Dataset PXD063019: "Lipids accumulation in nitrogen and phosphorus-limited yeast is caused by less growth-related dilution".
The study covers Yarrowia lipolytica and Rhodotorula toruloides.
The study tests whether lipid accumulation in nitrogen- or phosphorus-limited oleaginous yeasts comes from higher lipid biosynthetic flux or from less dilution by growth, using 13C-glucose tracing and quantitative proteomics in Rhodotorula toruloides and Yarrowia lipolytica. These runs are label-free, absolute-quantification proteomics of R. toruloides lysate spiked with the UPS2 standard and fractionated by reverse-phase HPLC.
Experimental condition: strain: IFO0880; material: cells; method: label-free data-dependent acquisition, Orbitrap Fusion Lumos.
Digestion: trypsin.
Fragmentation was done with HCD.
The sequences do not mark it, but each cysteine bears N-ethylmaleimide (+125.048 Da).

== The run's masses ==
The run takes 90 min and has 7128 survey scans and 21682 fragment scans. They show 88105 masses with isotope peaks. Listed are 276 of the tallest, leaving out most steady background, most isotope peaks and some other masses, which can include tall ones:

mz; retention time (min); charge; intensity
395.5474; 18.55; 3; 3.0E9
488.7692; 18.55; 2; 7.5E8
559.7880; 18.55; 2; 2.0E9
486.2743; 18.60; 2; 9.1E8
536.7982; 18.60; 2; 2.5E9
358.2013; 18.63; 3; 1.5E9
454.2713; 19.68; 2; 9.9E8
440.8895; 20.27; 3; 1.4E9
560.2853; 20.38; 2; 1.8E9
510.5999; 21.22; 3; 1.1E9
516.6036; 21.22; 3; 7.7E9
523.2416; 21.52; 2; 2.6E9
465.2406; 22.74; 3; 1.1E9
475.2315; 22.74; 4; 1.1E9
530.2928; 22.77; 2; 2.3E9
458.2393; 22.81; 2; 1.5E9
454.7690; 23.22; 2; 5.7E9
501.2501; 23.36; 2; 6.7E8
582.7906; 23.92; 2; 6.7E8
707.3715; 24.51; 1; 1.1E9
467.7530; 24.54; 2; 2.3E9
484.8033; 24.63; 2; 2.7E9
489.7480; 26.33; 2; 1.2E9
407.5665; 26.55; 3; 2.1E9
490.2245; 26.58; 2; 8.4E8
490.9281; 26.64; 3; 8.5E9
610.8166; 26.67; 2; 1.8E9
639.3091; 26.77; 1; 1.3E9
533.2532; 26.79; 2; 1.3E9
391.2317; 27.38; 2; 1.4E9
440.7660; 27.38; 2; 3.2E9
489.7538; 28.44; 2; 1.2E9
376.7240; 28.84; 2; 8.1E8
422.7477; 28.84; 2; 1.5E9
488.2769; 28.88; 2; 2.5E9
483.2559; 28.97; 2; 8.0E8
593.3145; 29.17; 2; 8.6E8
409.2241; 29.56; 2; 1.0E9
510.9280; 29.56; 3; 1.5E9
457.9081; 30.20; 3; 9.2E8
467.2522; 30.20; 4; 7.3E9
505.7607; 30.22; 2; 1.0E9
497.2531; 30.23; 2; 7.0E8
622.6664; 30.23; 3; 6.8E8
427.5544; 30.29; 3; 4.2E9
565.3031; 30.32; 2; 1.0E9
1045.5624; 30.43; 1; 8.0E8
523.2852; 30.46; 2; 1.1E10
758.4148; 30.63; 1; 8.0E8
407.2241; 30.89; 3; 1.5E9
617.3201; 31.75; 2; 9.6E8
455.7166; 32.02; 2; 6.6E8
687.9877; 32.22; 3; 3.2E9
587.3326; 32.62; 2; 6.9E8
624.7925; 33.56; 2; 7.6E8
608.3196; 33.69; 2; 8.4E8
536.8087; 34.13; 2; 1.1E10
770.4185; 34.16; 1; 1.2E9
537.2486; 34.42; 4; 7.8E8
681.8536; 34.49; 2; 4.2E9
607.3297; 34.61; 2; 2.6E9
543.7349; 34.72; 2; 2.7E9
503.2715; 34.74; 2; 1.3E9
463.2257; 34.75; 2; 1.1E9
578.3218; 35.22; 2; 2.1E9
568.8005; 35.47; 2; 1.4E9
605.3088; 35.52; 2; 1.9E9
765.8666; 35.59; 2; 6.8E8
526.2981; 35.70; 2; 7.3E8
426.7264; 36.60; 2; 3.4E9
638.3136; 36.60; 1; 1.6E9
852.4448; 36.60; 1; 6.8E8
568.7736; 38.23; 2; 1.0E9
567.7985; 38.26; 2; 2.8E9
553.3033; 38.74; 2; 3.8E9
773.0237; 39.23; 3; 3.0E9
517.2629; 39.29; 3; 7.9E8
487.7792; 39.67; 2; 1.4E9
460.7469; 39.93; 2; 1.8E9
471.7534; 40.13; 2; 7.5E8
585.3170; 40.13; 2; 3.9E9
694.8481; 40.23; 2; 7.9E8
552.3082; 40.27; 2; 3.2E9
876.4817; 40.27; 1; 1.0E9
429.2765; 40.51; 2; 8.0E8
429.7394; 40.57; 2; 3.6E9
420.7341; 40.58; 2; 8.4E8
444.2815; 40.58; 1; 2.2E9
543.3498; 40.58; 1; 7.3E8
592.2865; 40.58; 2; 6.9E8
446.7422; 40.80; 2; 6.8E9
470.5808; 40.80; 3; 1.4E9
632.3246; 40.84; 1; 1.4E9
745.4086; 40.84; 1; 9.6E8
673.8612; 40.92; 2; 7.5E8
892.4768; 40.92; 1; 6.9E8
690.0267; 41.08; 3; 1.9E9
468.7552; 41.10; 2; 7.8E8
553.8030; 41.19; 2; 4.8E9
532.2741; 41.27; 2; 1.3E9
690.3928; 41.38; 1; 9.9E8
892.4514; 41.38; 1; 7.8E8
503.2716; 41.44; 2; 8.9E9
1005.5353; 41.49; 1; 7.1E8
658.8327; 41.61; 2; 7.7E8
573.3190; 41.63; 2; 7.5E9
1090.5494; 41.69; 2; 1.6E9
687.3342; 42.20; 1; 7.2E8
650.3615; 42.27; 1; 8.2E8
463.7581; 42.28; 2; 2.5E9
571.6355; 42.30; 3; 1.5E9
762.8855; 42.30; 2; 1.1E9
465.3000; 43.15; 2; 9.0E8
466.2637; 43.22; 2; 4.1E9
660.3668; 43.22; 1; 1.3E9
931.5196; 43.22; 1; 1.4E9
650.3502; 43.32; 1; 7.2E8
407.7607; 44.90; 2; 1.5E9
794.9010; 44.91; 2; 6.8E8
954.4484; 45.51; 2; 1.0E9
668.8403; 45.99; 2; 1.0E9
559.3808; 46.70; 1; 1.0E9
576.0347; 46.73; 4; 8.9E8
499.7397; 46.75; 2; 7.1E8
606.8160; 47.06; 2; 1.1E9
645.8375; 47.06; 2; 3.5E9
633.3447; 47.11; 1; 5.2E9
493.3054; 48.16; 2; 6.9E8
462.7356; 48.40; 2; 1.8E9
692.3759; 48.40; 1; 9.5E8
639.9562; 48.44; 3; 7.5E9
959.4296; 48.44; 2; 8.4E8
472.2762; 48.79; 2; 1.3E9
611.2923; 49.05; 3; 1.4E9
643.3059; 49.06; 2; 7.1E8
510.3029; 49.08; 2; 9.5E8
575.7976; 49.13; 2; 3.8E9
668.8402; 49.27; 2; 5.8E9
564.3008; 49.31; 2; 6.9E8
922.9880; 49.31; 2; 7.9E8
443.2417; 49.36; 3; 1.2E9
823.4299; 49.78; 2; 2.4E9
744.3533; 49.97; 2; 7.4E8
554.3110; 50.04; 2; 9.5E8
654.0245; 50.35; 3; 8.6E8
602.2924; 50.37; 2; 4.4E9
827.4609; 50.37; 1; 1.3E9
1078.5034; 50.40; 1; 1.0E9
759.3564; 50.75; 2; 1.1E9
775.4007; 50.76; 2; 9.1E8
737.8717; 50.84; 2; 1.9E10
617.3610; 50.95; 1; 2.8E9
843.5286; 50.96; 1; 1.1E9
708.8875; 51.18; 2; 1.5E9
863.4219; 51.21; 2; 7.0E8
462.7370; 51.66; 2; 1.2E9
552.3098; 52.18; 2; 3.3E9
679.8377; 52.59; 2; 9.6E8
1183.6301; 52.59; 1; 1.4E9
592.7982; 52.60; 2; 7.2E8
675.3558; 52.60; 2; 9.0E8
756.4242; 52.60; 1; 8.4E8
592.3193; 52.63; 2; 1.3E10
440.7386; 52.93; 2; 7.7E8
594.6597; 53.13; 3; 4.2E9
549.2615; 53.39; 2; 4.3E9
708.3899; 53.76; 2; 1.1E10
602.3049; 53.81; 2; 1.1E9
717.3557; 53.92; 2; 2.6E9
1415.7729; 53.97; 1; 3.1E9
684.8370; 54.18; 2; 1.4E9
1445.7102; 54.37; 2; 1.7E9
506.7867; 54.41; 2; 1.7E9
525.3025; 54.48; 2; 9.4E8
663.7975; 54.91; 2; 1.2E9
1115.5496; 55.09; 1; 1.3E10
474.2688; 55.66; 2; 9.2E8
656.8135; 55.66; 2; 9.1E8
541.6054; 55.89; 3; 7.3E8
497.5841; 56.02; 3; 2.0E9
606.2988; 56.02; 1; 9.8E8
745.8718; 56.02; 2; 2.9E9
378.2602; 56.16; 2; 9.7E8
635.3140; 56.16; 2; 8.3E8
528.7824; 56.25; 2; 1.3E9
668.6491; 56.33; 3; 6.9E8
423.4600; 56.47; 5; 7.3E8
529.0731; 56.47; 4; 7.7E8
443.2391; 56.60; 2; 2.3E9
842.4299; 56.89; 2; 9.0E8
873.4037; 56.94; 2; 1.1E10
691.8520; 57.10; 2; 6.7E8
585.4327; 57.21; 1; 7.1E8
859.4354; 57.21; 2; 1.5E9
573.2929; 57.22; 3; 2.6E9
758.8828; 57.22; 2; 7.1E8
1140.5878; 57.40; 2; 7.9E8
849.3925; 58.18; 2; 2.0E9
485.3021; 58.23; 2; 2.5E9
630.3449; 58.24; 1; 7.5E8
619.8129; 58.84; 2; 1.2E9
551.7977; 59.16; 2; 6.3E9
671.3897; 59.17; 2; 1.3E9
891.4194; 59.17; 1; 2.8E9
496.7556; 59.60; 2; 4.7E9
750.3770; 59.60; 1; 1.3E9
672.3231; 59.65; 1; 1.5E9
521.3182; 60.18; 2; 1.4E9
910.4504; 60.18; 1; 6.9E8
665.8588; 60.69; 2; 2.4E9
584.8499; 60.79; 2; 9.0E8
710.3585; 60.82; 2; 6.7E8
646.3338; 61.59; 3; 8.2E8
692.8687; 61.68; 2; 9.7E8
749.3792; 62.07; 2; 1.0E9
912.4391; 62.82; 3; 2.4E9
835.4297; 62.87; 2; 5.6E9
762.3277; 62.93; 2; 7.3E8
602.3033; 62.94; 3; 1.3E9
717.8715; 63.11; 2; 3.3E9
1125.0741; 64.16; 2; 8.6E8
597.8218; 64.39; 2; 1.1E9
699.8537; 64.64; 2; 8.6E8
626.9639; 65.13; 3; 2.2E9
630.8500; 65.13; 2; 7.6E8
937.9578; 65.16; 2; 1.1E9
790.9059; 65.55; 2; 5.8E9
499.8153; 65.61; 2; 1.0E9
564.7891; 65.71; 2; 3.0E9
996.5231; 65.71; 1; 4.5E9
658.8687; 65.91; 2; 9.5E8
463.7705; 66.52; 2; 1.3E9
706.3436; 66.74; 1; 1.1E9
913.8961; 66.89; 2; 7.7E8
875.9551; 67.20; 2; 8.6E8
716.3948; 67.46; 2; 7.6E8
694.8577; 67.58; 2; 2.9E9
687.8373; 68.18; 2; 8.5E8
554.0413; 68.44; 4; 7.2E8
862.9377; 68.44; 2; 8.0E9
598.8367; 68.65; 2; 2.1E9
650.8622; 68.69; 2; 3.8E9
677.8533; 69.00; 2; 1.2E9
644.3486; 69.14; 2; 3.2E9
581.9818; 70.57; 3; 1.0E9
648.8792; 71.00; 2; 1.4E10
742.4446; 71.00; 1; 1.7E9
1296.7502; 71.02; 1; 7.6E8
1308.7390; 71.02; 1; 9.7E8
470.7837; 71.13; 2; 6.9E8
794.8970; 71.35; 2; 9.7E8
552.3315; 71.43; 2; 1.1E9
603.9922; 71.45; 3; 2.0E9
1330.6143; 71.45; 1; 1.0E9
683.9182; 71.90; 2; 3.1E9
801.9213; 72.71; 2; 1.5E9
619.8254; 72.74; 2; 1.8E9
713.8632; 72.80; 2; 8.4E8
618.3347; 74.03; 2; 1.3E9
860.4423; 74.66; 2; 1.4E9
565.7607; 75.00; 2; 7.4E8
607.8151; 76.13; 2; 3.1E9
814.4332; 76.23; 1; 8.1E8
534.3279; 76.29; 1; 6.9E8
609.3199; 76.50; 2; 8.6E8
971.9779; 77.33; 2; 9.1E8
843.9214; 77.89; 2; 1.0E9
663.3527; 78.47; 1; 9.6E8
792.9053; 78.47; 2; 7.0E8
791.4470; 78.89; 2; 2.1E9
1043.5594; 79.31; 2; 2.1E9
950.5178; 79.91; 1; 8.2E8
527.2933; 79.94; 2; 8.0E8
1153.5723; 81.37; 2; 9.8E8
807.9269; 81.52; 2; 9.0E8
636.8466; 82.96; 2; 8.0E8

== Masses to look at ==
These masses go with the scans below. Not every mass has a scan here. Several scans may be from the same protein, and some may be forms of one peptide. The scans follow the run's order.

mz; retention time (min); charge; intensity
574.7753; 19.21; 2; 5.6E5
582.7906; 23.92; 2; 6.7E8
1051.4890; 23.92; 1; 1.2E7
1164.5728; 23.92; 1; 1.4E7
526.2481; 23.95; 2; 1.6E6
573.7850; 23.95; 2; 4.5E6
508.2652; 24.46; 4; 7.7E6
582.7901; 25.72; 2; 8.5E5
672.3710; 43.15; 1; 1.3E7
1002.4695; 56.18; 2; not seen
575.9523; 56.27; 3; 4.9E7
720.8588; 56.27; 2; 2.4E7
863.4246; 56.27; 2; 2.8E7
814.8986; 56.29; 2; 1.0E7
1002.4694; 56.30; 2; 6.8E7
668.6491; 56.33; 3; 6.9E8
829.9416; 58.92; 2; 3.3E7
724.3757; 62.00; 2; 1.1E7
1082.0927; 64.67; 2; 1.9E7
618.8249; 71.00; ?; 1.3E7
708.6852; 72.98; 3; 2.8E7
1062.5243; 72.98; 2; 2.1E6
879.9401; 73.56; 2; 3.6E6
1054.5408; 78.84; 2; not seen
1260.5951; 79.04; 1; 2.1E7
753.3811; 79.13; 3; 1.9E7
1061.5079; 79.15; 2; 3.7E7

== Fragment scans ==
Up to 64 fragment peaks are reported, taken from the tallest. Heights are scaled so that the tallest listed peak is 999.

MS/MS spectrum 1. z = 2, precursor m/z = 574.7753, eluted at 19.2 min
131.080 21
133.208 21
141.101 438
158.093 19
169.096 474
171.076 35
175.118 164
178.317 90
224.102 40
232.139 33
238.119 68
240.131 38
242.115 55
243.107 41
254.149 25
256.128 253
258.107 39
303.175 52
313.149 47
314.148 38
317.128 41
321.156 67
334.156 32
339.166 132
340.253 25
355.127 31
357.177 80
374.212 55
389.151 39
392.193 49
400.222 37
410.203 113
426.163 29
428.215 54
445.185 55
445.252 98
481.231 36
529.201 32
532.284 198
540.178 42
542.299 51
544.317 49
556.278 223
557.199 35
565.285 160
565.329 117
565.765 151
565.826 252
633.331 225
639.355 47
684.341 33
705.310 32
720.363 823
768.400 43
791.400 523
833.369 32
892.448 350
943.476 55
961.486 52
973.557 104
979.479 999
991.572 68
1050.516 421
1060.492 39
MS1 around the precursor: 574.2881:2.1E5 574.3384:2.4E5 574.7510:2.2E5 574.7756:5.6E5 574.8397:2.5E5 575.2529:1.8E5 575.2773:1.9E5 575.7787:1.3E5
Best hit: no confident match

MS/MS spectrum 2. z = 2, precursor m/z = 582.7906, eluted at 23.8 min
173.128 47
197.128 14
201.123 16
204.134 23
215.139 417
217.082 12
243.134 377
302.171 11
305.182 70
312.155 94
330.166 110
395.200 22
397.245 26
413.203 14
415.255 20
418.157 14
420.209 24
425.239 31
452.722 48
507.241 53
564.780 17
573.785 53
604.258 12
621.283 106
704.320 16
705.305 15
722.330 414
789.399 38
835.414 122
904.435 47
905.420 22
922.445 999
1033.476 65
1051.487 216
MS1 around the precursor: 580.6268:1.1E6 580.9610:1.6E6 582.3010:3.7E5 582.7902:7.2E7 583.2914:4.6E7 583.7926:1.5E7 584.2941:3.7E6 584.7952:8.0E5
Best hit: IESITNSDTGK
Assignment confidence: 0.99
Next best: none
Protein: Fatty acid synthase subunit alpha (FGENESH: predicted gene_1.360, A0A0K3C4G6)
Marked peaks:
m/z 173.128: internal-SI-CO
m/z 201.123: internal-SI
m/z 204.134: y2
m/z 215.139: a2
m/z 217.082: internal-ES
m/z 243.134: b2
m/z 302.171: a3
m/z 305.182: y3
m/z 312.155: b3-H2O
m/z 330.166: b3
m/z 418.157: internal-TNSD
m/z 420.209: y4
m/z 425.239: b4-H2O
m/z 452.722: y9-H2O^2
m/z 507.241: y5
m/z 573.785: parent-H2O^2
m/z 604.258: y6-NH3
m/z 621.283: y6
m/z 704.320: y7-H2O
m/z 705.305: y7-NH3
m/z 722.330: y7
m/z 835.414: y8
m/z 904.435: y9-H2O
m/z 905.420: y9-NH3
m/z 922.445: y9
m/z 1033.476: y10-H2O
m/z 1051.487: y10

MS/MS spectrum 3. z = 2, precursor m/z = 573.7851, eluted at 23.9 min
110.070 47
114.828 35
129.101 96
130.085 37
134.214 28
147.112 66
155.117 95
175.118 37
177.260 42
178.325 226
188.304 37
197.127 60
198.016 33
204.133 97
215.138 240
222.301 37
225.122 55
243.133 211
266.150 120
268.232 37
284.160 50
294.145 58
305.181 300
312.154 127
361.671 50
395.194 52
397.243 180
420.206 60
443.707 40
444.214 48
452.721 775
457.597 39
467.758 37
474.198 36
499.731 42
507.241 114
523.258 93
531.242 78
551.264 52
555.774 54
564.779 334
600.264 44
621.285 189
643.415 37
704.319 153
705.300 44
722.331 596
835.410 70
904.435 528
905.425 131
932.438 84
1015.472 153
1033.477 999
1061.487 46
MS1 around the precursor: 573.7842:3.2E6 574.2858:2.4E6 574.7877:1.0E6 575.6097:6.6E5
Relative to scan 2, this peptide measures about 18.01 Da lighter. Recurring here: that scan's b2, y2, y3, y4, y5, y6, y7 and y8. Moved by the same mass: scan 2's b3 to 312.154, y9 to 904.435, y10 to 1033.477.
Best hit: IES[-18.0106]ITNSDTGK
Assignment confidence: 0.90
Next best: none
Protein: Fatty acid synthase subunit alpha (FGENESH: predicted gene_1.360, A0A0K3C4G6)
Marked peaks:
m/z 129.101: y1-H2O
m/z 130.085: y1-NH3
m/z 147.112: y1
m/z 204.133: y2
m/z 215.138: a2
m/z 225.122: b2-H2O
m/z 243.133: b2
m/z 284.160: a3
m/z 294.145: b3-H2O
m/z 305.181: y3
m/z 312.154: b3
m/z 361.671: y7^2
m/z 420.206: y4
m/z 444.214: y9-NH3^2
m/z 452.721: y9^2
m/z 507.241: y5
m/z 564.779: parent-H2O^2
m/z 621.285: y6
m/z 704.319: y7-H2O
m/z 705.300: y7-NH3
m/z 722.331: y7
m/z 835.410: y8
m/z 904.435: y9
m/z 1015.472: y10-H2O
m/z 1033.477: y10

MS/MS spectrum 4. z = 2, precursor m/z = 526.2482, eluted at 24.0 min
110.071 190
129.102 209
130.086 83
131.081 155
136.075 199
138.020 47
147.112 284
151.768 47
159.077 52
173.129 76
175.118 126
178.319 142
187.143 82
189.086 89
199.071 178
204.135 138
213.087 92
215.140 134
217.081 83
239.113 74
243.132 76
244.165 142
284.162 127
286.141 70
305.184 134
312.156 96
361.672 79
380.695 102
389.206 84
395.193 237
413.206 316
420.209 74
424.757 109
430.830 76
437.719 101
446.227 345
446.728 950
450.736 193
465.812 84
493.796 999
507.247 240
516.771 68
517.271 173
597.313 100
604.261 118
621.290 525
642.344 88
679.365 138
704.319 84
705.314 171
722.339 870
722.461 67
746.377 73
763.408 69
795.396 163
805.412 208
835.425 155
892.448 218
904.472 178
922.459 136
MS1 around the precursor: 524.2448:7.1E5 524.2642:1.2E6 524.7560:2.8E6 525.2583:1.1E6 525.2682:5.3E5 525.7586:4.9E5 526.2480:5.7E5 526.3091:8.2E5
Relative to scan 2, the neutral mass is about 113.08 Da lighter. The two peak together, so the shorter may have broken off the longer in the ion source. The peaks in common include scan 2's y2, y3, y4, y5, y6, y7, y8 and y9. Moved by the same mass: scan 2's b3 to 217.081 (b2 here).
Best hit: ESITNSDTGK
Assignment confidence: 0.99
Next best: none
Protein: Fatty acid synthase subunit alpha (FGENESH: predicted gene_1.360, A0A0K3C4G6)
Marked peaks:
m/z 129.102: y1-H2O
m/z 130.086: y1-NH3
m/z 147.112: y1
m/z 189.086: a2
m/z 199.071: b2-H2O
m/z 204.135: y2
m/z 217.081: b2
m/z 305.184: y3
m/z 312.156: b3-H2O
m/z 361.672: y7^2
m/z 413.206: b4-H2O
m/z 420.209: y4
m/z 507.247: y5
m/z 604.261: y6-NH3
m/z 621.290: y6
m/z 704.319: y7-H2O
m/z 705.314: y7-NH3
m/z 722.339: y7
m/z 835.425: y8
m/z 922.459: y9

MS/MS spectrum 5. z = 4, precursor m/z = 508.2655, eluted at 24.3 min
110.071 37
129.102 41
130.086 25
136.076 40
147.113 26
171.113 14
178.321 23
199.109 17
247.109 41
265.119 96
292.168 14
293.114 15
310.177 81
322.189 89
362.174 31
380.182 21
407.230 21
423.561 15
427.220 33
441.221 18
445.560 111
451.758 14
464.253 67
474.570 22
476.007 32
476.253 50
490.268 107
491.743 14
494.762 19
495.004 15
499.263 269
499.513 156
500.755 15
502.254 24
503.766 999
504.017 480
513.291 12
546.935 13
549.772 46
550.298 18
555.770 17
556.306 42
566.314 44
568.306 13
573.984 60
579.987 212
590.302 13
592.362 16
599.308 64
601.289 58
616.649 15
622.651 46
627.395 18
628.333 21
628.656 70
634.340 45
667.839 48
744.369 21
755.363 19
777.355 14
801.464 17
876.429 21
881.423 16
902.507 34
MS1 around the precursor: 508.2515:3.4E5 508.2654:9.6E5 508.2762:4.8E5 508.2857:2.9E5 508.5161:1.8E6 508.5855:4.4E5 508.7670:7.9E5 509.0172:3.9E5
Best hit: EYAERIHTQTSSPRLNK
Assignment confidence: 0.98
Next best: none
Protein: Fatty acid synthase subunit alpha (FGENESH: predicted gene_1.360, A0A0K3C4G6)
Marked peaks:
m/z 110.071: imm. H
m/z 129.102: y1-H2O
m/z 130.086: y1-NH3
m/z 136.076: imm. Y
m/z 147.113: y1
m/z 265.119: a2
m/z 293.114: b2
m/z 423.561: y11^3
m/z 441.221: b7-H2O^2
m/z 451.758: y8^2
m/z 476.007: y16^4
m/z 476.253: y16^4+i
m/z 491.743: b8-H2O^2
m/z 500.755: b8^2
m/z 503.766: parent-H2O^4
m/z 504.017: parent-NH3^4
m/z 513.291: y13^3
m/z 555.770: b9-H2O^2
m/z 556.306: y14^3
m/z 566.314: y10^2
m/z 579.987: y15^3
m/z 627.395: y5
m/z 628.656: b16^3
m/z 634.340: y16^3
m/z 744.369: b6-H2O
m/z 801.464: y7
m/z 881.423: b7-H2O
m/z 902.507: y8

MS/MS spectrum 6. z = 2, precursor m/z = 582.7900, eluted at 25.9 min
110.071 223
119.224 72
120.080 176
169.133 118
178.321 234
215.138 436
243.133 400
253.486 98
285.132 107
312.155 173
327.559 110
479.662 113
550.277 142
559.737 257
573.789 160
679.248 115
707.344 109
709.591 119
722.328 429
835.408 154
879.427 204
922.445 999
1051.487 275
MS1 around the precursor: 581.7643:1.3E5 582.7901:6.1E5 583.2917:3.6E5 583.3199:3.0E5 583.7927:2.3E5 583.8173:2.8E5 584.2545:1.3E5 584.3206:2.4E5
The same precursor as scan 2, but 2 min later. Recurring here: scan 2's b2, y7, y8, y9 and y10.
Best hit: IESITNSDTGK
Assignment confidence: 0.90
Next best: none
Protein: Fatty acid synthase subunit alpha (FGENESH: predicted gene_1.360, A0A0K3C4G6)
Marked peaks:
m/z 215.138: a2
m/z 243.133: b2
m/z 312.155: b3-H2O
m/z 573.789: parent-H2O^2
m/z 722.328: y7
m/z 835.408: y8
m/z 922.445: y9
m/z 1051.487: y10

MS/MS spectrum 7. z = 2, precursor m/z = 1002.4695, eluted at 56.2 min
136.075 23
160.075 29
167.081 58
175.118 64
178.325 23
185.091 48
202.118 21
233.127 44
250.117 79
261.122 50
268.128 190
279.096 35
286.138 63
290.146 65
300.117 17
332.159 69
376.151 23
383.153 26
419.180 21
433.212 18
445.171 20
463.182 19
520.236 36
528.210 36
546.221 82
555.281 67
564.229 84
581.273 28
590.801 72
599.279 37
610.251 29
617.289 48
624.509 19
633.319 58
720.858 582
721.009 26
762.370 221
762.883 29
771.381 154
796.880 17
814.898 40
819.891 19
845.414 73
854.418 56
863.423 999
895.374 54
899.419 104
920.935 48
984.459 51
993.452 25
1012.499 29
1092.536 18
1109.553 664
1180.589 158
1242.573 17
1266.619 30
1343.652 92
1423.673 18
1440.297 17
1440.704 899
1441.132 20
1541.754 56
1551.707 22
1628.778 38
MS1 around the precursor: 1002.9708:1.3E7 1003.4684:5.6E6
Best hit: YDPSTPYAPIHEITEDR
Assignment confidence: 0.99
Next best: none
Protein: Fatty acid synthase subunit alpha (FGENESH: predicted gene_1.360, A0A0K3C4G6)
Marked peaks:
m/z 136.075: imm. Y
m/z 167.081: internal-PS-H2O
m/z 175.118: y1
m/z 185.091: internal-PS
m/z 233.127: internal-PY-CO
m/z 261.122: internal-PY
m/z 268.128: internal-PST-H2O
m/z 279.096: b2
m/z 286.138: internal-PST
m/z 290.146: y2
m/z 300.117: internal-DPS
m/z 332.159: internal-PYA
m/z 376.151: b3
m/z 445.171: b4-H2O
m/z 463.182: b4
m/z 520.236: y4
m/z 546.221: b5-H2O
m/z 555.281: y9^2
m/z 564.229: b5
m/z 590.801: y10^2
m/z 617.289: internal-PSTPYA
m/z 633.319: y5
m/z 720.858: y12^2
m/z 762.370: y6
m/z 771.381: y13^2
m/z 814.898: y14^2
m/z 854.418: y15-H2O^2
m/z 863.423: y15^2
m/z 895.374: b8
m/z 899.419: y7
m/z 920.935: y16^2
m/z 993.452: parent-H2O^2
m/z 1012.499: y8
m/z 1092.536: y9-NH3
m/z 1109.553: y9
m/z 1180.589: y10
m/z 1242.573: b11
m/z 1343.652: y11
m/z 1423.673: y12-NH3
m/z 1440.704: y12
m/z 1541.754: y13
m/z 1628.778: y14

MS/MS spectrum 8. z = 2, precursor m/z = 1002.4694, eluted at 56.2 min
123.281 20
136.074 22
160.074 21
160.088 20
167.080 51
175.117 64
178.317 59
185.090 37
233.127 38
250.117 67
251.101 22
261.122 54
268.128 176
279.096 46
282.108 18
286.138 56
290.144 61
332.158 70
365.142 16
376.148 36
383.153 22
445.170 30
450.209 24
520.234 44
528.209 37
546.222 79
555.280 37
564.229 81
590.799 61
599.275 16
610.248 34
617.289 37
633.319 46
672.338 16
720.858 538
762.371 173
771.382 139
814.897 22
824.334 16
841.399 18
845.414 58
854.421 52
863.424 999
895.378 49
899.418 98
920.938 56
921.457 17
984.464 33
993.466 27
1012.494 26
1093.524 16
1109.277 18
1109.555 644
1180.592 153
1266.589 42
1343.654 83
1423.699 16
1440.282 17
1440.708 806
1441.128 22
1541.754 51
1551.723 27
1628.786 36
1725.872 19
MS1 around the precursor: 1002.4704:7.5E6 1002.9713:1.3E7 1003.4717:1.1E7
The same precursor as scan 7 and at about the same time. The peaks in common include that scan's y12, y12^2, y13, y13^2, y14, y14^2, y15^2 and y16^2.
Best hit: YDPSTPYAPIHEITEDR
Assignment confidence: 0.99
Next best: none
Protein: Fatty acid synthase subunit alpha (FGENESH: predicted gene_1.360, A0A0K3C4G6)
Marked peaks:
m/z 136.074: imm. Y
m/z 167.080: internal-PS-H2O
m/z 175.117: y1
m/z 185.090: internal-PS
m/z 233.127: internal-PY-CO
m/z 251.101: a2
m/z 261.122: internal-PY
m/z 268.128: internal-PST-H2O
m/z 279.096: b2
m/z 286.138: internal-PST
m/z 290.144: y2
m/z 332.158: internal-PYA
m/z 376.148: b3
m/z 445.170: b4-H2O
m/z 520.234: y4
m/z 546.222: b5-H2O
m/z 555.280: y9^2
m/z 564.229: b5
m/z 590.799: y10^2
m/z 617.289: internal-PSTPYA
m/z 633.319: y5
m/z 672.338: y11^2
m/z 720.858: y12^2
m/z 771.382: y13^2
m/z 814.897: y14^2
m/z 854.421: y15-H2O^2
m/z 863.424: y15^2
m/z 895.378: b8
m/z 899.418: y7
m/z 920.938: y16^2
m/z 993.466: parent-H2O^2
m/z 1012.494: y8
m/z 1109.555: y9
m/z 1180.592: y10
m/z 1343.654: y11
m/z 1440.708: y12
m/z 1541.754: y13
m/z 1628.786: y14

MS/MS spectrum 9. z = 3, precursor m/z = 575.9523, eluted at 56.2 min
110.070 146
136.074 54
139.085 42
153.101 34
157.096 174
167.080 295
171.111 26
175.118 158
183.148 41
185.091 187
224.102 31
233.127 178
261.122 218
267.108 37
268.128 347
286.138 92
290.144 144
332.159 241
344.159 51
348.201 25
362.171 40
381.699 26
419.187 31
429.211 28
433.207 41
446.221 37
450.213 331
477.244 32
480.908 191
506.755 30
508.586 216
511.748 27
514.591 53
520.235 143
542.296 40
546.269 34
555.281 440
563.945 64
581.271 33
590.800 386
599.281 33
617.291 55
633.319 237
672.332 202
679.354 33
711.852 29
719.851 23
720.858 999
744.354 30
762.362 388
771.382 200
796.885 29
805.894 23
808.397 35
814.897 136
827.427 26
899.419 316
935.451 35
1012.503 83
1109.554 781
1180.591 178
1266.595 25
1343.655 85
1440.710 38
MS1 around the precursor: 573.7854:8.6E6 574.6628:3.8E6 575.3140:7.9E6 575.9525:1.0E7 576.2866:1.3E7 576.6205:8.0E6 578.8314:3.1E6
Compared with scan 8, this peptide measures about 278.09 Da lighter. The two peak together, so the shorter may have broken off the longer in the ion source. Shared peaks include that scan's y10, y10^2, y11, y11^2, y12, y12^2, y13^2 and y14^2. Moved by the same mass: that scan's b5 to 286.138 (b3 here), b8 to 617.291 (b6 here).
Best hit: PSTPYAPIHEITEDR
Assignment confidence: 0.99
Next best: none
Protein: Fatty acid synthase subunit alpha (FGENESH: predicted gene_1.360, A0A0K3C4G6)
Marked peaks:
m/z 110.070: imm. H
m/z 136.074: imm. Y
m/z 157.096: a2
m/z 167.080: b2-H2O
m/z 175.118: y1
m/z 185.091: b2
m/z 233.127: internal-PY-CO
m/z 261.122: internal-PY
m/z 267.108: internal-HE
m/z 268.128: b3-H2O
m/z 286.138: b3
m/z 290.144: y2
m/z 332.159: internal-PYA
m/z 344.159: internal-TPY-H2O
m/z 348.201: internal-PIH
m/z 362.171: internal-TPY
m/z 419.187: y3
m/z 429.211: internal-PYAP
m/z 433.207: internal-TPYA
m/z 450.213: y7^2
m/z 477.244: internal-PIHE
m/z 480.908: y12^3
m/z 506.755: y8^2
m/z 514.591: y13^3
m/z 520.235: y4
m/z 542.296: internal-PYAPI
m/z 555.281: y9^2
m/z 590.800: y10^2
m/z 599.281: b6-H2O
m/z 617.291: b6
m/z 633.319: y5
m/z 672.332: y11^2
m/z 679.354: internal-PYAPIH
m/z 711.852: y12-H2O^2
m/z 720.858: y12^2
m/z 744.354: y6-H2O
m/z 762.362: y6
m/z 771.382: y13^2
m/z 805.894: y14-H2O^2
m/z 814.897: y14^2
m/z 827.427: b8
m/z 899.419: y7
m/z 1012.503: y8
m/z 1109.554: y9
m/z 1180.591: y10
m/z 1343.655: y11
m/z 1440.710: y12

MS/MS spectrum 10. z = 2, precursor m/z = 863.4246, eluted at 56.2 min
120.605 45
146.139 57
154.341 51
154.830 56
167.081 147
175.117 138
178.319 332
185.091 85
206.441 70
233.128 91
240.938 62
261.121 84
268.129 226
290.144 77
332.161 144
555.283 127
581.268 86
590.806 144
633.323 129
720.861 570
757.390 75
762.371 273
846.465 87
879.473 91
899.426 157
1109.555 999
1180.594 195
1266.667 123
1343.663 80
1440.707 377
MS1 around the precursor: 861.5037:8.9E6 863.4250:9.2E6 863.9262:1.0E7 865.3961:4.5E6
Same neutral mass as scan 9, at another charge and at about the same time. The peaks in common include scan 9's y7, y9, y9^2, y10, y10^2, y11, y12 and y12^2.
Best hit: PSTPYAPIHEITEDR
Assignment confidence: 0.99
Next best: none
Protein: Fatty acid synthase subunit alpha (FGENESH: predicted gene_1.360, A0A0K3C4G6)
Marked peaks:
m/z 167.081: b2-H2O
m/z 175.117: y1
m/z 185.091: b2
m/z 233.128: internal-PY-CO
m/z 261.121: internal-PY
m/z 268.129: b3-H2O
m/z 290.144: y2
m/z 332.161: internal-PYA
m/z 555.283: y9^2
m/z 590.806: y10^2
m/z 633.323: y5
m/z 720.861: y12^2
m/z 762.371: y6
m/z 899.426: y7
m/z 1109.555: y9
m/z 1180.594: y10
m/z 1343.663: y11
m/z 1440.707: y12

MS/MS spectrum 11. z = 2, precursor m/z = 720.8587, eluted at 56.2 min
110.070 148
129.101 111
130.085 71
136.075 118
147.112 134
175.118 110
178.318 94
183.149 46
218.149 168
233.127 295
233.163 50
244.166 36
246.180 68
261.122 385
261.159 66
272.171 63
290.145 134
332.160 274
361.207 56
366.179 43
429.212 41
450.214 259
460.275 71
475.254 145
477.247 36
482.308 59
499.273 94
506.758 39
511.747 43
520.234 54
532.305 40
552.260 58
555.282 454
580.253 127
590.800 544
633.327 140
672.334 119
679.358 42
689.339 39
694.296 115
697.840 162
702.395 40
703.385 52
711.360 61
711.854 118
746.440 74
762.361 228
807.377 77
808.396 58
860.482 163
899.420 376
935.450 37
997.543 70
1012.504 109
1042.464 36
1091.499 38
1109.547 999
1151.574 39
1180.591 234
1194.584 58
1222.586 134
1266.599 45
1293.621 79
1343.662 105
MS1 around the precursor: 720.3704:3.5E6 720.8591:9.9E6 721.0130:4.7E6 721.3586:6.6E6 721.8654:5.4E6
Against scan 10, this peptide measures about 285.13 Da lighter. The two peak together, so the shorter may have broken off the longer in the ion source. Shared peaks include that scan's y2, y6, y7, y9, y9^2, y10, y10^2 and y11.
Best hit: PYAPIHEITEDR
Assignment confidence: 0.99
Next best: none
Protein: Fatty acid synthase subunit alpha (FGENESH: predicted gene_1.360, A0A0K3C4G6)
Marked peaks:
m/z 110.070: imm. H
m/z 136.075: imm. Y
m/z 175.118: y1
m/z 233.127: a2
m/z 261.122: b2
m/z 290.145: y2
m/z 332.160: b3
m/z 429.212: b4
m/z 450.214: y7^2
m/z 477.247: internal-PIHE
m/z 506.758: y8^2
m/z 520.234: y4
m/z 555.282: y9^2
m/z 590.800: y10^2
m/z 672.334: y11^2
m/z 679.358: b6
m/z 711.854: parent-H2O^2
m/z 762.361: y6
m/z 808.396: b7
m/z 899.420: y7
m/z 1012.504: y8
m/z 1109.547: y9
m/z 1151.574: b10
m/z 1180.591: y10
m/z 1266.599: b11
m/z 1343.662: y11

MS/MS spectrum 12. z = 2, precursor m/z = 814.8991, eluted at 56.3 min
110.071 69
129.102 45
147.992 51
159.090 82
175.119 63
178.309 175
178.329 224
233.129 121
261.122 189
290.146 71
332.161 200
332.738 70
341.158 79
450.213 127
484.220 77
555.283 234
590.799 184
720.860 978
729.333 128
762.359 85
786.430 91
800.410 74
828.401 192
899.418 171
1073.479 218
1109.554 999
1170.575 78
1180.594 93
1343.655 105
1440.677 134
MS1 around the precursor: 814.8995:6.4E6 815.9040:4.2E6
Relative to scan 10, the neutral mass is about 97.05 Da lighter. The two peak together, so the shorter may have broken off the longer in the ion source. Recurring here: that scan's y1, y2, y6, y7, y10, y10^2, y11 and y12^2.
Best hit: STPYAPIHEITEDR
Assignment confidence: 0.99
Next best: none
Protein: Fatty acid synthase subunit alpha (FGENESH: predicted gene_1.360, A0A0K3C4G6)
Marked peaks:
m/z 110.071: imm. H
m/z 175.119: y1
m/z 233.129: internal-PY-CO
m/z 261.122: internal-PY
m/z 290.146: y2
m/z 332.161: internal-PYA
m/z 450.213: y7^2
m/z 555.283: b10^2
m/z 590.799: y10^2
m/z 720.860: y12^2
m/z 762.359: y6
m/z 899.418: y7
m/z 1109.554: b10
m/z 1180.594: y10
m/z 1343.655: y11

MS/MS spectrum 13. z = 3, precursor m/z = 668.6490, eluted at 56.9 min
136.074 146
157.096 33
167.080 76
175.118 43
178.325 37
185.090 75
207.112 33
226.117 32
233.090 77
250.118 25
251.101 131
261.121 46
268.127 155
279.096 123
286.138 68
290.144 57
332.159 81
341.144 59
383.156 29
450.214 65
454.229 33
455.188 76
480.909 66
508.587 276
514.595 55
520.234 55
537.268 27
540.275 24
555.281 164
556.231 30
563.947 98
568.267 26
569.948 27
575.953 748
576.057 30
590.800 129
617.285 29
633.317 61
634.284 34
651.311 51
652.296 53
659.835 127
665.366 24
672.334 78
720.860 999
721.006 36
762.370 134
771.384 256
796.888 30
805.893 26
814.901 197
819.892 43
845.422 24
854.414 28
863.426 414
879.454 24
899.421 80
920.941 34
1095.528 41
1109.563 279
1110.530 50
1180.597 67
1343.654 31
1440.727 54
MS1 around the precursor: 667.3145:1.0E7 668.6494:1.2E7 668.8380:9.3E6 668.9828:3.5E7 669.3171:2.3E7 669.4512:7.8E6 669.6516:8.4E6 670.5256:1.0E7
The same neutral mass as scan 7, at another charge. Recurring here: scan 7's y10^2, y11, y12, y12^2, y13^2, y14^2, y15^2 and y16^2.
Best hit: YDPSTPYAPIHEITEDR
Assignment confidence: 0.99
Next best: none
Protein: Fatty acid synthase subunit alpha (FGENESH: predicted gene_1.360, A0A0K3C4G6)
Marked peaks:
m/z 136.074: imm. Y
m/z 157.096: internal-PS-CO
m/z 167.080: internal-PS-H2O
m/z 175.118: y1
m/z 185.090: internal-PS
m/z 251.101: a2
m/z 261.121: internal-PY
m/z 268.127: internal-PST-H2O
m/z 279.096: b2
m/z 286.138: internal-PST
m/z 290.144: y2
m/z 332.159: internal-PYA
m/z 450.214: y7^2
m/z 520.234: y4
m/z 555.281: y9^2
m/z 575.953: y15^3
m/z 590.800: y10^2
m/z 633.317: y5
m/z 672.334: y11^2
m/z 720.860: y12^2
m/z 762.370: y6
m/z 771.384: y13^2
m/z 805.893: y14-H2O^2
m/z 814.901: y14^2
m/z 854.414: y15-H2O^2
m/z 863.426: y15^2
m/z 899.421: y7
m/z 920.941: y16^2
m/z 1109.563: y9
m/z 1180.597: y10
m/z 1343.654: y11
m/z 1440.727: y12

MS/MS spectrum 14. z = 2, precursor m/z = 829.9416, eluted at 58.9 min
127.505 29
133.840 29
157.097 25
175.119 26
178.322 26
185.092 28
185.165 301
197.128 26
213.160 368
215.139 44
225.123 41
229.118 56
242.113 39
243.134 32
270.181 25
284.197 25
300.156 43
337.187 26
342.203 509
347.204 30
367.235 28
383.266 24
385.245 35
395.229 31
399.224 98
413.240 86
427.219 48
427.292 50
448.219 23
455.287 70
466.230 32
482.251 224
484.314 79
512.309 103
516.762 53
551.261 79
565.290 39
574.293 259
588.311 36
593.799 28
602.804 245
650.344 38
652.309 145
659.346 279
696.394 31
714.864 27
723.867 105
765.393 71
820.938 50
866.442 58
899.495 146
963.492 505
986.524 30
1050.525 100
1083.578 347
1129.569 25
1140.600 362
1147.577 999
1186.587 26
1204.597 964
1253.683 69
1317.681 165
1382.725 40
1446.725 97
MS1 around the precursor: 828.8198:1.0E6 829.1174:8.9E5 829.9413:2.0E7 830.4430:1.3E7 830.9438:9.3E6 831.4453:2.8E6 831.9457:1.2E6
Best hit: LVELGPSPTLTGM[+15.9949]ATR
Assignment confidence: 0.99
Next best: none
Protein: Fatty acid synthase subunit alpha (FGENESH: predicted gene_1.360, A0A0K3C4G6)
Marked peaks:
m/z 157.097: internal-PS-CO
m/z 175.119: y1
m/z 185.092: internal-PS
m/z 185.165: a2
m/z 197.128: internal-TL-H2O
m/z 213.160: b2
m/z 215.139: internal-TL
m/z 225.123: internal-EL-H2O
m/z 229.118: internal-VE
m/z 242.113: internal-GPS
m/z 243.134: internal-EL
m/z 300.156: internal-ELG
m/z 342.203: b3
m/z 347.204: y3
m/z 399.224: internal-VELG
m/z 413.240: internal-PTLT
m/z 427.292: a4
m/z 455.287: b4
m/z 482.251: y9^2
m/z 484.314: a5
m/z 512.309: b5
m/z 516.762: y10-H2O^2
m/z 551.261: y5
m/z 565.290: y11-H2O^2
m/z 574.293: y11^2
m/z 588.311: y6-CH4SO
m/z 593.799: y12-H2O^2
m/z 602.804: y12^2
m/z 650.344: y13-H2O^2
m/z 652.309: y6
m/z 659.346: y13^2
m/z 696.394: b7
m/z 714.864: y14-H2O^2
m/z 723.867: y14^2
m/z 765.393: y7
m/z 820.938: parent-H2O^2
m/z 866.442: y8
m/z 899.495: y9-CH4SO
m/z 963.492: y9
m/z 986.524: y10-CH4SO
m/z 1050.525: y10
m/z 1083.578: y11-CH4SO
m/z 1129.569: y11-H2O
m/z 1140.600: y12-CH4SO
m/z 1147.577: y11
m/z 1186.587: y12-H2O
m/z 1204.597: y12
m/z 1253.683: y13-CH4SO
m/z 1317.681: y13
m/z 1382.725: y14-CH4SO
m/z 1446.725: y14

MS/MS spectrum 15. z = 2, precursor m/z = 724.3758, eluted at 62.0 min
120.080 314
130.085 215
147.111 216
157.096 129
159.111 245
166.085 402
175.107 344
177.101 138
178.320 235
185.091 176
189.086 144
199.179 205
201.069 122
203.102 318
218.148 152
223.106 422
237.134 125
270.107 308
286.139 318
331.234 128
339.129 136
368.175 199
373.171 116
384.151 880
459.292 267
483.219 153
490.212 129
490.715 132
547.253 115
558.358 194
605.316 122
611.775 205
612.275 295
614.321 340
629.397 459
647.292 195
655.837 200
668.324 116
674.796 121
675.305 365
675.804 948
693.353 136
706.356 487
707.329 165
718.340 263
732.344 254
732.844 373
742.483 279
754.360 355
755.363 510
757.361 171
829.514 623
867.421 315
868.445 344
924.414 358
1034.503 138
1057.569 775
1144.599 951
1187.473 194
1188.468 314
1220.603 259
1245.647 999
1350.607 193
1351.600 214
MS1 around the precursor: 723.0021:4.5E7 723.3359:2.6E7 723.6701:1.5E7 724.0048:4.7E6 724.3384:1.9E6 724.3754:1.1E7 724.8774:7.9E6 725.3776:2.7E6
Best hit: TTTSCSLAVQLAK
Assignment confidence: 0.99
Next best: none
Protein: ATPase GET3 (FGENESH: predicted gene_6.118, A0A0K3CFQ0)
Marked peaks:
m/z 130.085: y1-NH3
m/z 147.111: y1
m/z 175.107: a2
m/z 185.091: b2-H2O
m/z 203.102: b2
m/z 218.148: y2
m/z 286.139: b3-H2O
m/z 331.234: y3
m/z 373.171: b4-H2O
m/z 459.292: y4
m/z 558.358: y5
m/z 614.321: y11-H2O^2
m/z 629.397: y6
m/z 742.483: y7
m/z 829.514: y8
m/z 1057.569: y9
m/z 1144.599: y10
m/z 1245.647: y11

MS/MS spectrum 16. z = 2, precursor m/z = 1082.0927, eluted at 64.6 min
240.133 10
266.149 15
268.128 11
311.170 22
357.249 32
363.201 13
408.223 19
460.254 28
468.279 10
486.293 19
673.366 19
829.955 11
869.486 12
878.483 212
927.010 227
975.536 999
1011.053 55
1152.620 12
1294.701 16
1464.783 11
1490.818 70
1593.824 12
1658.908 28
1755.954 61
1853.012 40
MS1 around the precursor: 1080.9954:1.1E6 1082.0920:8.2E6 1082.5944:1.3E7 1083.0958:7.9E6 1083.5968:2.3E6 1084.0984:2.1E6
Best hit: AAAPPPPAPVAAAPAAAVADEPLK
Assignment confidence: 0.90
Next best: none
Protein: Fatty acid synthase subunit alpha (FGENESH: predicted gene_1.360, A0A0K3C4G6)
Marked peaks:
m/z 240.133: internal-AAP
m/z 266.149: internal-APP
m/z 311.170: b4
m/z 357.249: y3
m/z 363.201: internal-APPP
m/z 408.223: b5
m/z 460.254: internal-PPPPA
m/z 468.279: y4-H2O
m/z 486.293: y4
m/z 673.366: b8
m/z 829.955: y18^2
m/z 869.486: b10
m/z 878.483: y19^2
m/z 927.010: y20^2
m/z 975.536: y21^2
m/z 1011.053: y22^2
m/z 1152.620: y12
m/z 1294.701: y14
m/z 1490.818: y16
m/z 1658.908: y18
m/z 1755.954: y19
m/z 1853.012: y20

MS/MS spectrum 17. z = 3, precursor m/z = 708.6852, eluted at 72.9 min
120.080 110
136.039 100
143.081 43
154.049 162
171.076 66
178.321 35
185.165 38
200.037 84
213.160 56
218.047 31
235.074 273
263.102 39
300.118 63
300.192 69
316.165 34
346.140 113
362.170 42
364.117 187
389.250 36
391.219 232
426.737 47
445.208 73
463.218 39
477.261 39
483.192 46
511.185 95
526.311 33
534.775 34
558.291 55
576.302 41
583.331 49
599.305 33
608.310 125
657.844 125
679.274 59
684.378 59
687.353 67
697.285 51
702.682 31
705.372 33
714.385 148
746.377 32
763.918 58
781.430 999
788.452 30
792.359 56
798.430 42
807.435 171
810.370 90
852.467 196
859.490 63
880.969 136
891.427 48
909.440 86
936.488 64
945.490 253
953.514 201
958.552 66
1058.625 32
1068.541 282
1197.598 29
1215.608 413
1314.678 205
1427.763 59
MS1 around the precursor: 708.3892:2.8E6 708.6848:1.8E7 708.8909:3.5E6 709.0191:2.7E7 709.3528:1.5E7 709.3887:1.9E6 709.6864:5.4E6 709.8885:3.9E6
Best hit: SM[+15.9949]EFSVIVFDTAPTGHTLR
Assignment confidence: 0.99
Next best: none
Protein: ATPase GET3 (FGENESH: predicted gene_6.118, A0A0K3CFQ0)
Marked peaks:
m/z 120.080: imm. F
m/z 171.076: b2-CH4SO
m/z 185.165: internal-VI-CO
m/z 213.160: internal-VI
m/z 235.074: b2
m/z 263.102: internal-FD
m/z 300.118: b3-CH4SO
m/z 300.192: internal-SVI
m/z 362.170: internal-VFD
m/z 364.117: b3
m/z 389.250: y3
m/z 391.219: y7^2
m/z 426.737: y8^2
m/z 463.218: internal-EFSV
m/z 477.261: y9^2
m/z 483.192: a4
m/z 511.185: b4
m/z 526.311: y4
m/z 534.775: y10^2
m/z 583.331: y5
m/z 599.305: y11-H2O^2
m/z 608.310: y11^2
m/z 657.844: y12^2
m/z 679.274: b6-H2O
m/z 684.378: y6
m/z 687.353: parent-CH4SO^3
m/z 697.285: b6
m/z 702.682: parent-H2O^3
m/z 705.372: y13-H2O^2
m/z 714.385: y13^2
m/z 763.918: y14^2
m/z 781.430: y7
m/z 792.359: b7-H2O
m/z 798.430: y15-H2O^2
m/z 807.435: y15^2
m/z 810.370: b7
m/z 852.467: y8
m/z 880.969: y16^2
m/z 891.427: b8-H2O
m/z 909.440: b8
m/z 936.488: y9-NH3
m/z 945.490: y17^2
m/z 953.514: y9
m/z 1068.541: y10
m/z 1197.598: y11-H2O
m/z 1215.608: y11
m/z 1314.678: y12
m/z 1427.763: y13

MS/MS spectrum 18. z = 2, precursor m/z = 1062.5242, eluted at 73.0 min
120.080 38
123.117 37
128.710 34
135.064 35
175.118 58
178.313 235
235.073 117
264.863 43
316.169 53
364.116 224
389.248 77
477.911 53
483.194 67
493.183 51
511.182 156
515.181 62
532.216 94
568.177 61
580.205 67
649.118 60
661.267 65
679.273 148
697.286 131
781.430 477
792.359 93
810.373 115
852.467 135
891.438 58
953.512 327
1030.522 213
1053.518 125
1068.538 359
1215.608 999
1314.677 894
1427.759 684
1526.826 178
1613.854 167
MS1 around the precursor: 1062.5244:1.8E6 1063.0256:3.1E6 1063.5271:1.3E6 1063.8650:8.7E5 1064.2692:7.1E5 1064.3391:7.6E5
Same neutral mass as scan 17, in a different charge state and at about the same time. Shared peaks include scan 17's y3, y7, y8, y9, y10, y11, y12 and y13.
Best hit: SM[+15.9949]EFSVIVFDTAPTGHTLR
Assignment confidence: 0.99
Next best: none
Protein: ATPase GET3 (FGENESH: predicted gene_6.118, A0A0K3CFQ0)
Marked peaks:
m/z 120.080: imm. F
m/z 175.118: y1
m/z 235.073: b2
m/z 364.116: b3
m/z 389.248: y3
m/z 511.182: b4
m/z 580.205: b5-H2O
m/z 679.273: b6-H2O
m/z 697.286: b6
m/z 781.430: y7
m/z 792.359: b7-H2O
m/z 810.373: b7
m/z 852.467: y8
m/z 953.512: y9
m/z 1030.522: parent-CH4SO^2
m/z 1053.518: parent-H2O^2
m/z 1068.538: y10
m/z 1215.608: y11
m/z 1314.677: y12
m/z 1427.759: y13
m/z 1526.826: y14
m/z 1613.854: y15

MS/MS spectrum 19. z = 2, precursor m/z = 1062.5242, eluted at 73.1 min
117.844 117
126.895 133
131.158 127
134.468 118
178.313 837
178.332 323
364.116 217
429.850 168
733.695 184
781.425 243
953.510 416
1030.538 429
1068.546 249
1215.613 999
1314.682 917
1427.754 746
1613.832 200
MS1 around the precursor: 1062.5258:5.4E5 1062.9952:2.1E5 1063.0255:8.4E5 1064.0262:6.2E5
Same precursor as scan 18 and at about the same time. The peaks in common include that scan's b3, y7, y9, y10, y11, y12 and y13.
Best hit: SM[+15.9949]EFSVIVFDTAPTGHTLR
Assignment confidence: 0.90
Next best: none
Protein: ATPase GET3 (FGENESH: predicted gene_6.118, A0A0K3CFQ0)
Marked peaks:
m/z 364.116: b3
m/z 781.425: y7
m/z 953.510: y9
m/z 1068.546: y10
m/z 1215.613: y11
m/z 1314.682: y12
m/z 1427.754: y13

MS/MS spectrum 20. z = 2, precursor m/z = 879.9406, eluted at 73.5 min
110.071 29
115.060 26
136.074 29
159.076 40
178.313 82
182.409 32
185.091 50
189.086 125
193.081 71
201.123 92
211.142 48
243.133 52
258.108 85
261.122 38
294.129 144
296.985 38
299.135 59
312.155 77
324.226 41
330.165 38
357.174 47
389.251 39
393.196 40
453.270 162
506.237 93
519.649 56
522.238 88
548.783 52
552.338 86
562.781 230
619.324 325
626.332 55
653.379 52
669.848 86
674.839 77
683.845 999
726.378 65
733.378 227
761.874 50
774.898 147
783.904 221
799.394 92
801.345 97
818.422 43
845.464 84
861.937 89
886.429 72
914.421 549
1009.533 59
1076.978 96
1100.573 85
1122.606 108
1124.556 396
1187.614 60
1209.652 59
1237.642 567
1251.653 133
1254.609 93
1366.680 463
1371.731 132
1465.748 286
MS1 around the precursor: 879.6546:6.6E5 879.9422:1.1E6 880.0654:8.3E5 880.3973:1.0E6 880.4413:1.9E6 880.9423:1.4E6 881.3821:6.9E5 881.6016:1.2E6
Best hit: DPSTEDRIPLIEVTSS
Assignment confidence: 0.99
Next best: none
Protein: Fatty acid synthase subunit alpha (FGENESH: predicted gene_1.360, A0A0K3C4G6)
Marked peaks:
m/z 185.091: a2
m/z 189.086: internal-ST
m/z 193.081: y2
m/z 201.123: internal-VT
m/z 211.142: internal-IP
m/z 243.133: internal-IE
m/z 294.129: y3
m/z 312.155: internal-EVT-H2O
m/z 324.226: internal-IPL
m/z 330.165: internal-EVT
m/z 393.196: y4
m/z 453.270: internal-PLIE
m/z 506.237: b9^2
m/z 522.238: y5
m/z 552.338: internal-PLIEV
m/z 562.781: b10^2
m/z 619.324: b11^2
m/z 674.839: b12-H2O^2
m/z 683.845: b12^2
m/z 733.378: b13^2
m/z 774.898: b14-H2O^2
m/z 783.904: b14^2
m/z 818.422: b15-H2O^2
m/z 845.464: y8
m/z 886.429: a8
m/z 914.421: b8
m/z 1124.556: b10
m/z 1209.652: a11
m/z 1237.642: b11
m/z 1366.680: b12
m/z 1465.748: b13

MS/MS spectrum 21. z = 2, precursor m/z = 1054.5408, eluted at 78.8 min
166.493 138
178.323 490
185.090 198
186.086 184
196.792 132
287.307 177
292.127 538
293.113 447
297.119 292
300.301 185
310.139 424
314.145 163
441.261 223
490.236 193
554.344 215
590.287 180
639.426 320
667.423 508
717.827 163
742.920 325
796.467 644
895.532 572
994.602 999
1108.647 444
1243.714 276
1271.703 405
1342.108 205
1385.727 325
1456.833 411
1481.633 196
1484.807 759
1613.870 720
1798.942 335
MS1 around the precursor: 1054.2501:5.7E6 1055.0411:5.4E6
Best hit: RGNILIEVVNYNVEGQQY
Assignment confidence: 0.99
Next best: none
Protein: Fatty acid synthase subunit alpha (FGENESH: predicted gene_1.360, A0A0K3C4G6)
Marked peaks:
m/z 186.086: internal-GQ
m/z 292.127: y2-H2O
m/z 293.113: y2-NH3
m/z 310.139: y2
m/z 314.145: internal-GQQ
m/z 441.261: b4
m/z 554.344: b5
m/z 639.426: a6
m/z 667.423: b6
m/z 742.920: b13^2
m/z 796.467: b7
m/z 895.532: b8
m/z 994.602: b9
m/z 1108.647: b10
m/z 1243.714: a11
m/z 1271.703: b11
m/z 1385.727: b12
m/z 1456.833: a13
m/z 1484.807: b13
m/z 1613.870: b14
m/z 1798.942: b16

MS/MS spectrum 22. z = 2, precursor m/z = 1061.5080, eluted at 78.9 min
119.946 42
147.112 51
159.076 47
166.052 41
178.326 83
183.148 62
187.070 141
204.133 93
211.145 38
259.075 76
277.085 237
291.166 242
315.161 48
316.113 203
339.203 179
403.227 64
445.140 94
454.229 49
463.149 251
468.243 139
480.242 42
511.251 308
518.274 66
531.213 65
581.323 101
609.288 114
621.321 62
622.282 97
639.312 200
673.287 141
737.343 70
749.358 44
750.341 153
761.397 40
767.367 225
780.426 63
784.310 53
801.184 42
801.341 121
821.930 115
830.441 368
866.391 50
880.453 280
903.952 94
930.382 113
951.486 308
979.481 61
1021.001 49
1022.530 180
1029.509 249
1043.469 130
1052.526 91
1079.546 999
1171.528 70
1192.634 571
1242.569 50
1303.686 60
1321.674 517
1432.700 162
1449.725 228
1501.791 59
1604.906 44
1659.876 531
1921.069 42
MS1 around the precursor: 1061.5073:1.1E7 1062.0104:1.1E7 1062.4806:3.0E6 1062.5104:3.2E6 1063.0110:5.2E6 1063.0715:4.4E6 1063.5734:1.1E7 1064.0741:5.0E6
Best hit: GEEM[+15.9949]PLQELGAALQQGYSGK
Assignment confidence: 0.99
Next best: none
Protein: Fatty acid synthase subunit alpha (FGENESH: predicted gene_1.360, A0A0K3C4G6)
Marked peaks:
m/z 147.112: y1
m/z 159.076: a2
m/z 183.148: internal-PL-CO
m/z 187.070: b2
m/z 204.133: y2
m/z 211.145: internal-PL
m/z 259.075: internal-EM[+15.9949]-H2O
m/z 277.085: internal-EM[+15.9949]
m/z 291.166: y3
m/z 316.113: b3
m/z 339.203: internal-PLQ
m/z 445.140: b4-H2O
m/z 454.229: y4
m/z 463.149: b4
m/z 468.243: internal-PLQE
m/z 511.251: y5
m/z 609.288: b6-CH4SO
m/z 622.282: y6-NH3
m/z 639.312: y6
m/z 673.287: b6
m/z 737.343: b7-CH4SO
m/z 749.358: y7-H2O
m/z 750.341: y7-NH3
m/z 767.367: y7
m/z 784.310: b7-NH3
m/z 801.341: b7
m/z 821.930: y16-NH3^2
m/z 830.441: y16^2
m/z 866.391: b8-CH4SO
m/z 880.453: y8
m/z 903.952: y17^2
m/z 930.382: b8
m/z 951.486: y9
m/z 1022.530: y10
m/z 1029.509: parent-CH4SO^2
m/z 1043.469: b9
m/z 1079.546: y11
m/z 1171.528: b11
m/z 1192.634: y12
m/z 1242.569: b12
m/z 1321.674: y13
m/z 1432.700: y14-NH3
m/z 1449.725: y14
m/z 1659.876: y16

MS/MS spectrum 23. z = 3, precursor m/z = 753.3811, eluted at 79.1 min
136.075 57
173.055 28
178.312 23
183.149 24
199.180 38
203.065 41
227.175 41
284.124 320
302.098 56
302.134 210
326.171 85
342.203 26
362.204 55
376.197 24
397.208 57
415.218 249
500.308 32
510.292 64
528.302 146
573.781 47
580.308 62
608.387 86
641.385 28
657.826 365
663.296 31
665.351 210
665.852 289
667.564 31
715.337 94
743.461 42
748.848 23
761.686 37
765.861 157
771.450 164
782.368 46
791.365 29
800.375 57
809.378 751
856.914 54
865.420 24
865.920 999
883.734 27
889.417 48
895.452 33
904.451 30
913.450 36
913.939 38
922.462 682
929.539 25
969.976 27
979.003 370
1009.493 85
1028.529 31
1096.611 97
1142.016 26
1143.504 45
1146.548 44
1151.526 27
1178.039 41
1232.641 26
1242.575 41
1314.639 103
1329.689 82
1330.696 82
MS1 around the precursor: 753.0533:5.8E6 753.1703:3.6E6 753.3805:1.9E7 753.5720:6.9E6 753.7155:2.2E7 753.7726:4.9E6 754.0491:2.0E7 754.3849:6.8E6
Best hit: DSVLLISTDPAHNLSDAFSQK
Assignment confidence: 0.99
Next best: none
Protein: ATPase GET3 (FGENESH: predicted gene_6.118, A0A0K3CFQ0)
Marked peaks:
m/z 199.180: internal-LL-CO
m/z 203.065: b2
m/z 227.175: internal-LL
m/z 284.124: b3-H2O
m/z 302.134: b3
m/z 362.204: y3
m/z 397.208: b4-H2O
m/z 415.218: b4
m/z 500.308: a5
m/z 510.292: b5-H2O
m/z 528.302: b5
m/z 573.781: y10^2
m/z 580.308: y5
m/z 641.385: b6
m/z 657.826: y12^2
m/z 715.337: y13^2
m/z 765.861: y14^2
m/z 782.368: y7
m/z 800.375: y15-H2O^2
m/z 809.378: y15^2
m/z 856.914: y16-H2O^2
m/z 865.920: y16^2
m/z 895.452: y8
m/z 913.450: y17-H2O^2
m/z 922.462: y17^2
m/z 979.003: y18^2
m/z 1009.493: y9
m/z 1028.529: y19^2
m/z 1146.548: y10
m/z 1314.639: y12

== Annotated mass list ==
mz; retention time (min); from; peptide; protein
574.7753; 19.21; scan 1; unassigned; -
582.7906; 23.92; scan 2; IESITNSDTGK; Fatty acid synthase subunit alpha (A0A0K3C4G6)
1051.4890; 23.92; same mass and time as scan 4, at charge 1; ESITNSDTGK; Fatty acid synthase subunit alpha (A0A0K3C4G6)
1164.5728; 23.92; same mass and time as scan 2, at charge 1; IESITNSDTGK; Fatty acid synthase subunit alpha (A0A0K3C4G6)
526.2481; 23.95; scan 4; ESITNSDTGK; Fatty acid synthase subunit alpha (A0A0K3C4G6)
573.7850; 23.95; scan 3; IES[-18.0106]ITNSDTGK; Fatty acid synthase subunit alpha (A0A0K3C4G6)
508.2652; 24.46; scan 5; EYAERIHTQTSSPRLNK; Fatty acid synthase subunit alpha (A0A0K3C4G6)
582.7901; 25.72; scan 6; IESITNSDTGK; Fatty acid synthase subunit alpha (A0A0K3C4G6)
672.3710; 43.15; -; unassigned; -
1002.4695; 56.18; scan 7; YDPSTPYAPIHEITEDR; Fatty acid synthase subunit alpha (A0A0K3C4G6)
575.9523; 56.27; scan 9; PSTPYAPIHEITEDR; Fatty acid synthase subunit alpha (A0A0K3C4G6)
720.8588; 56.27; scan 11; PYAPIHEITEDR; Fatty acid synthase subunit alpha (A0A0K3C4G6)
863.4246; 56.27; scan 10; PSTPYAPIHEITEDR; Fatty acid synthase subunit alpha (A0A0K3C4G6)
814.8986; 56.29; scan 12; STPYAPIHEITEDR; Fatty acid synthase subunit alpha (A0A0K3C4G6)
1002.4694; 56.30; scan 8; YDPSTPYAPIHEITEDR; Fatty acid synthase subunit alpha (A0A0K3C4G6)
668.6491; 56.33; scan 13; YDPSTPYAPIHEITEDR; Fatty acid synthase subunit alpha (A0A0K3C4G6)
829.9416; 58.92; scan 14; LVELGPSPTLTGM[+15.9949]ATR; Fatty acid synthase subunit alpha (A0A0K3C4G6)
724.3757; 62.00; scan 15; TTTSCSLAVQLAK; ATPase GET3 (A0A0K3CFQ0)
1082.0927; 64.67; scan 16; AAAPPPPAPVAAAPAAAVADEPLK; Fatty acid synthase subunit alpha (A0A0K3C4G6)
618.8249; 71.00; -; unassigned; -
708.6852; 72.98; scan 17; SM[+15.9949]EFSVIVFDTAPTGHTLR; ATPase GET3 (A0A0K3CFQ0)
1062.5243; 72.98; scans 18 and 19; SM[+15.9949]EFSVIVFDTAPTGHTLR; ATPase GET3 (A0A0K3CFQ0)
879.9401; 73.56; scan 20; DPSTEDRIPLIEVTSS; Fatty acid synthase subunit alpha (A0A0K3C4G6)
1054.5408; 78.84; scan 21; RGNILIEVVNYNVEGQQY; Fatty acid synthase subunit alpha (A0A0K3C4G6)
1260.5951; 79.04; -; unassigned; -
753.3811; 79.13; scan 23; DSVLLISTDPAHNLSDAFSQK; ATPase GET3 (A0A0K3CFQ0)
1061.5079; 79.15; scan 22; GEEM[+15.9949]PLQELGAALQQGYSGK; Fatty acid synthase subunit alpha (A0A0K3C4G6)

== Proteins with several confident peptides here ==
- Scans 2, 3, 4, 5, 6, 7, 8, 9, 10, 11, 12, 13, 14, 16, 20, 21 and 22: 12 peptides of Fatty acid synthase subunit alpha (FGENESH: predicted gene_1.360, A0A0K3C4G6). These scans cover residues 45-61, 185-195, 215-230, 714-731, 860-876, 930-945, 1005-1028 and 1083-1102 of its 2928 residues.
- Scans 15, 17, 18, 19 and 23: 3 peptides of ATPase GET3 (FGENESH: predicted gene_6.118, A0A0K3CFQ0). These scans cover residues 42-54, 57-77 and 143-161 of its 337 residues.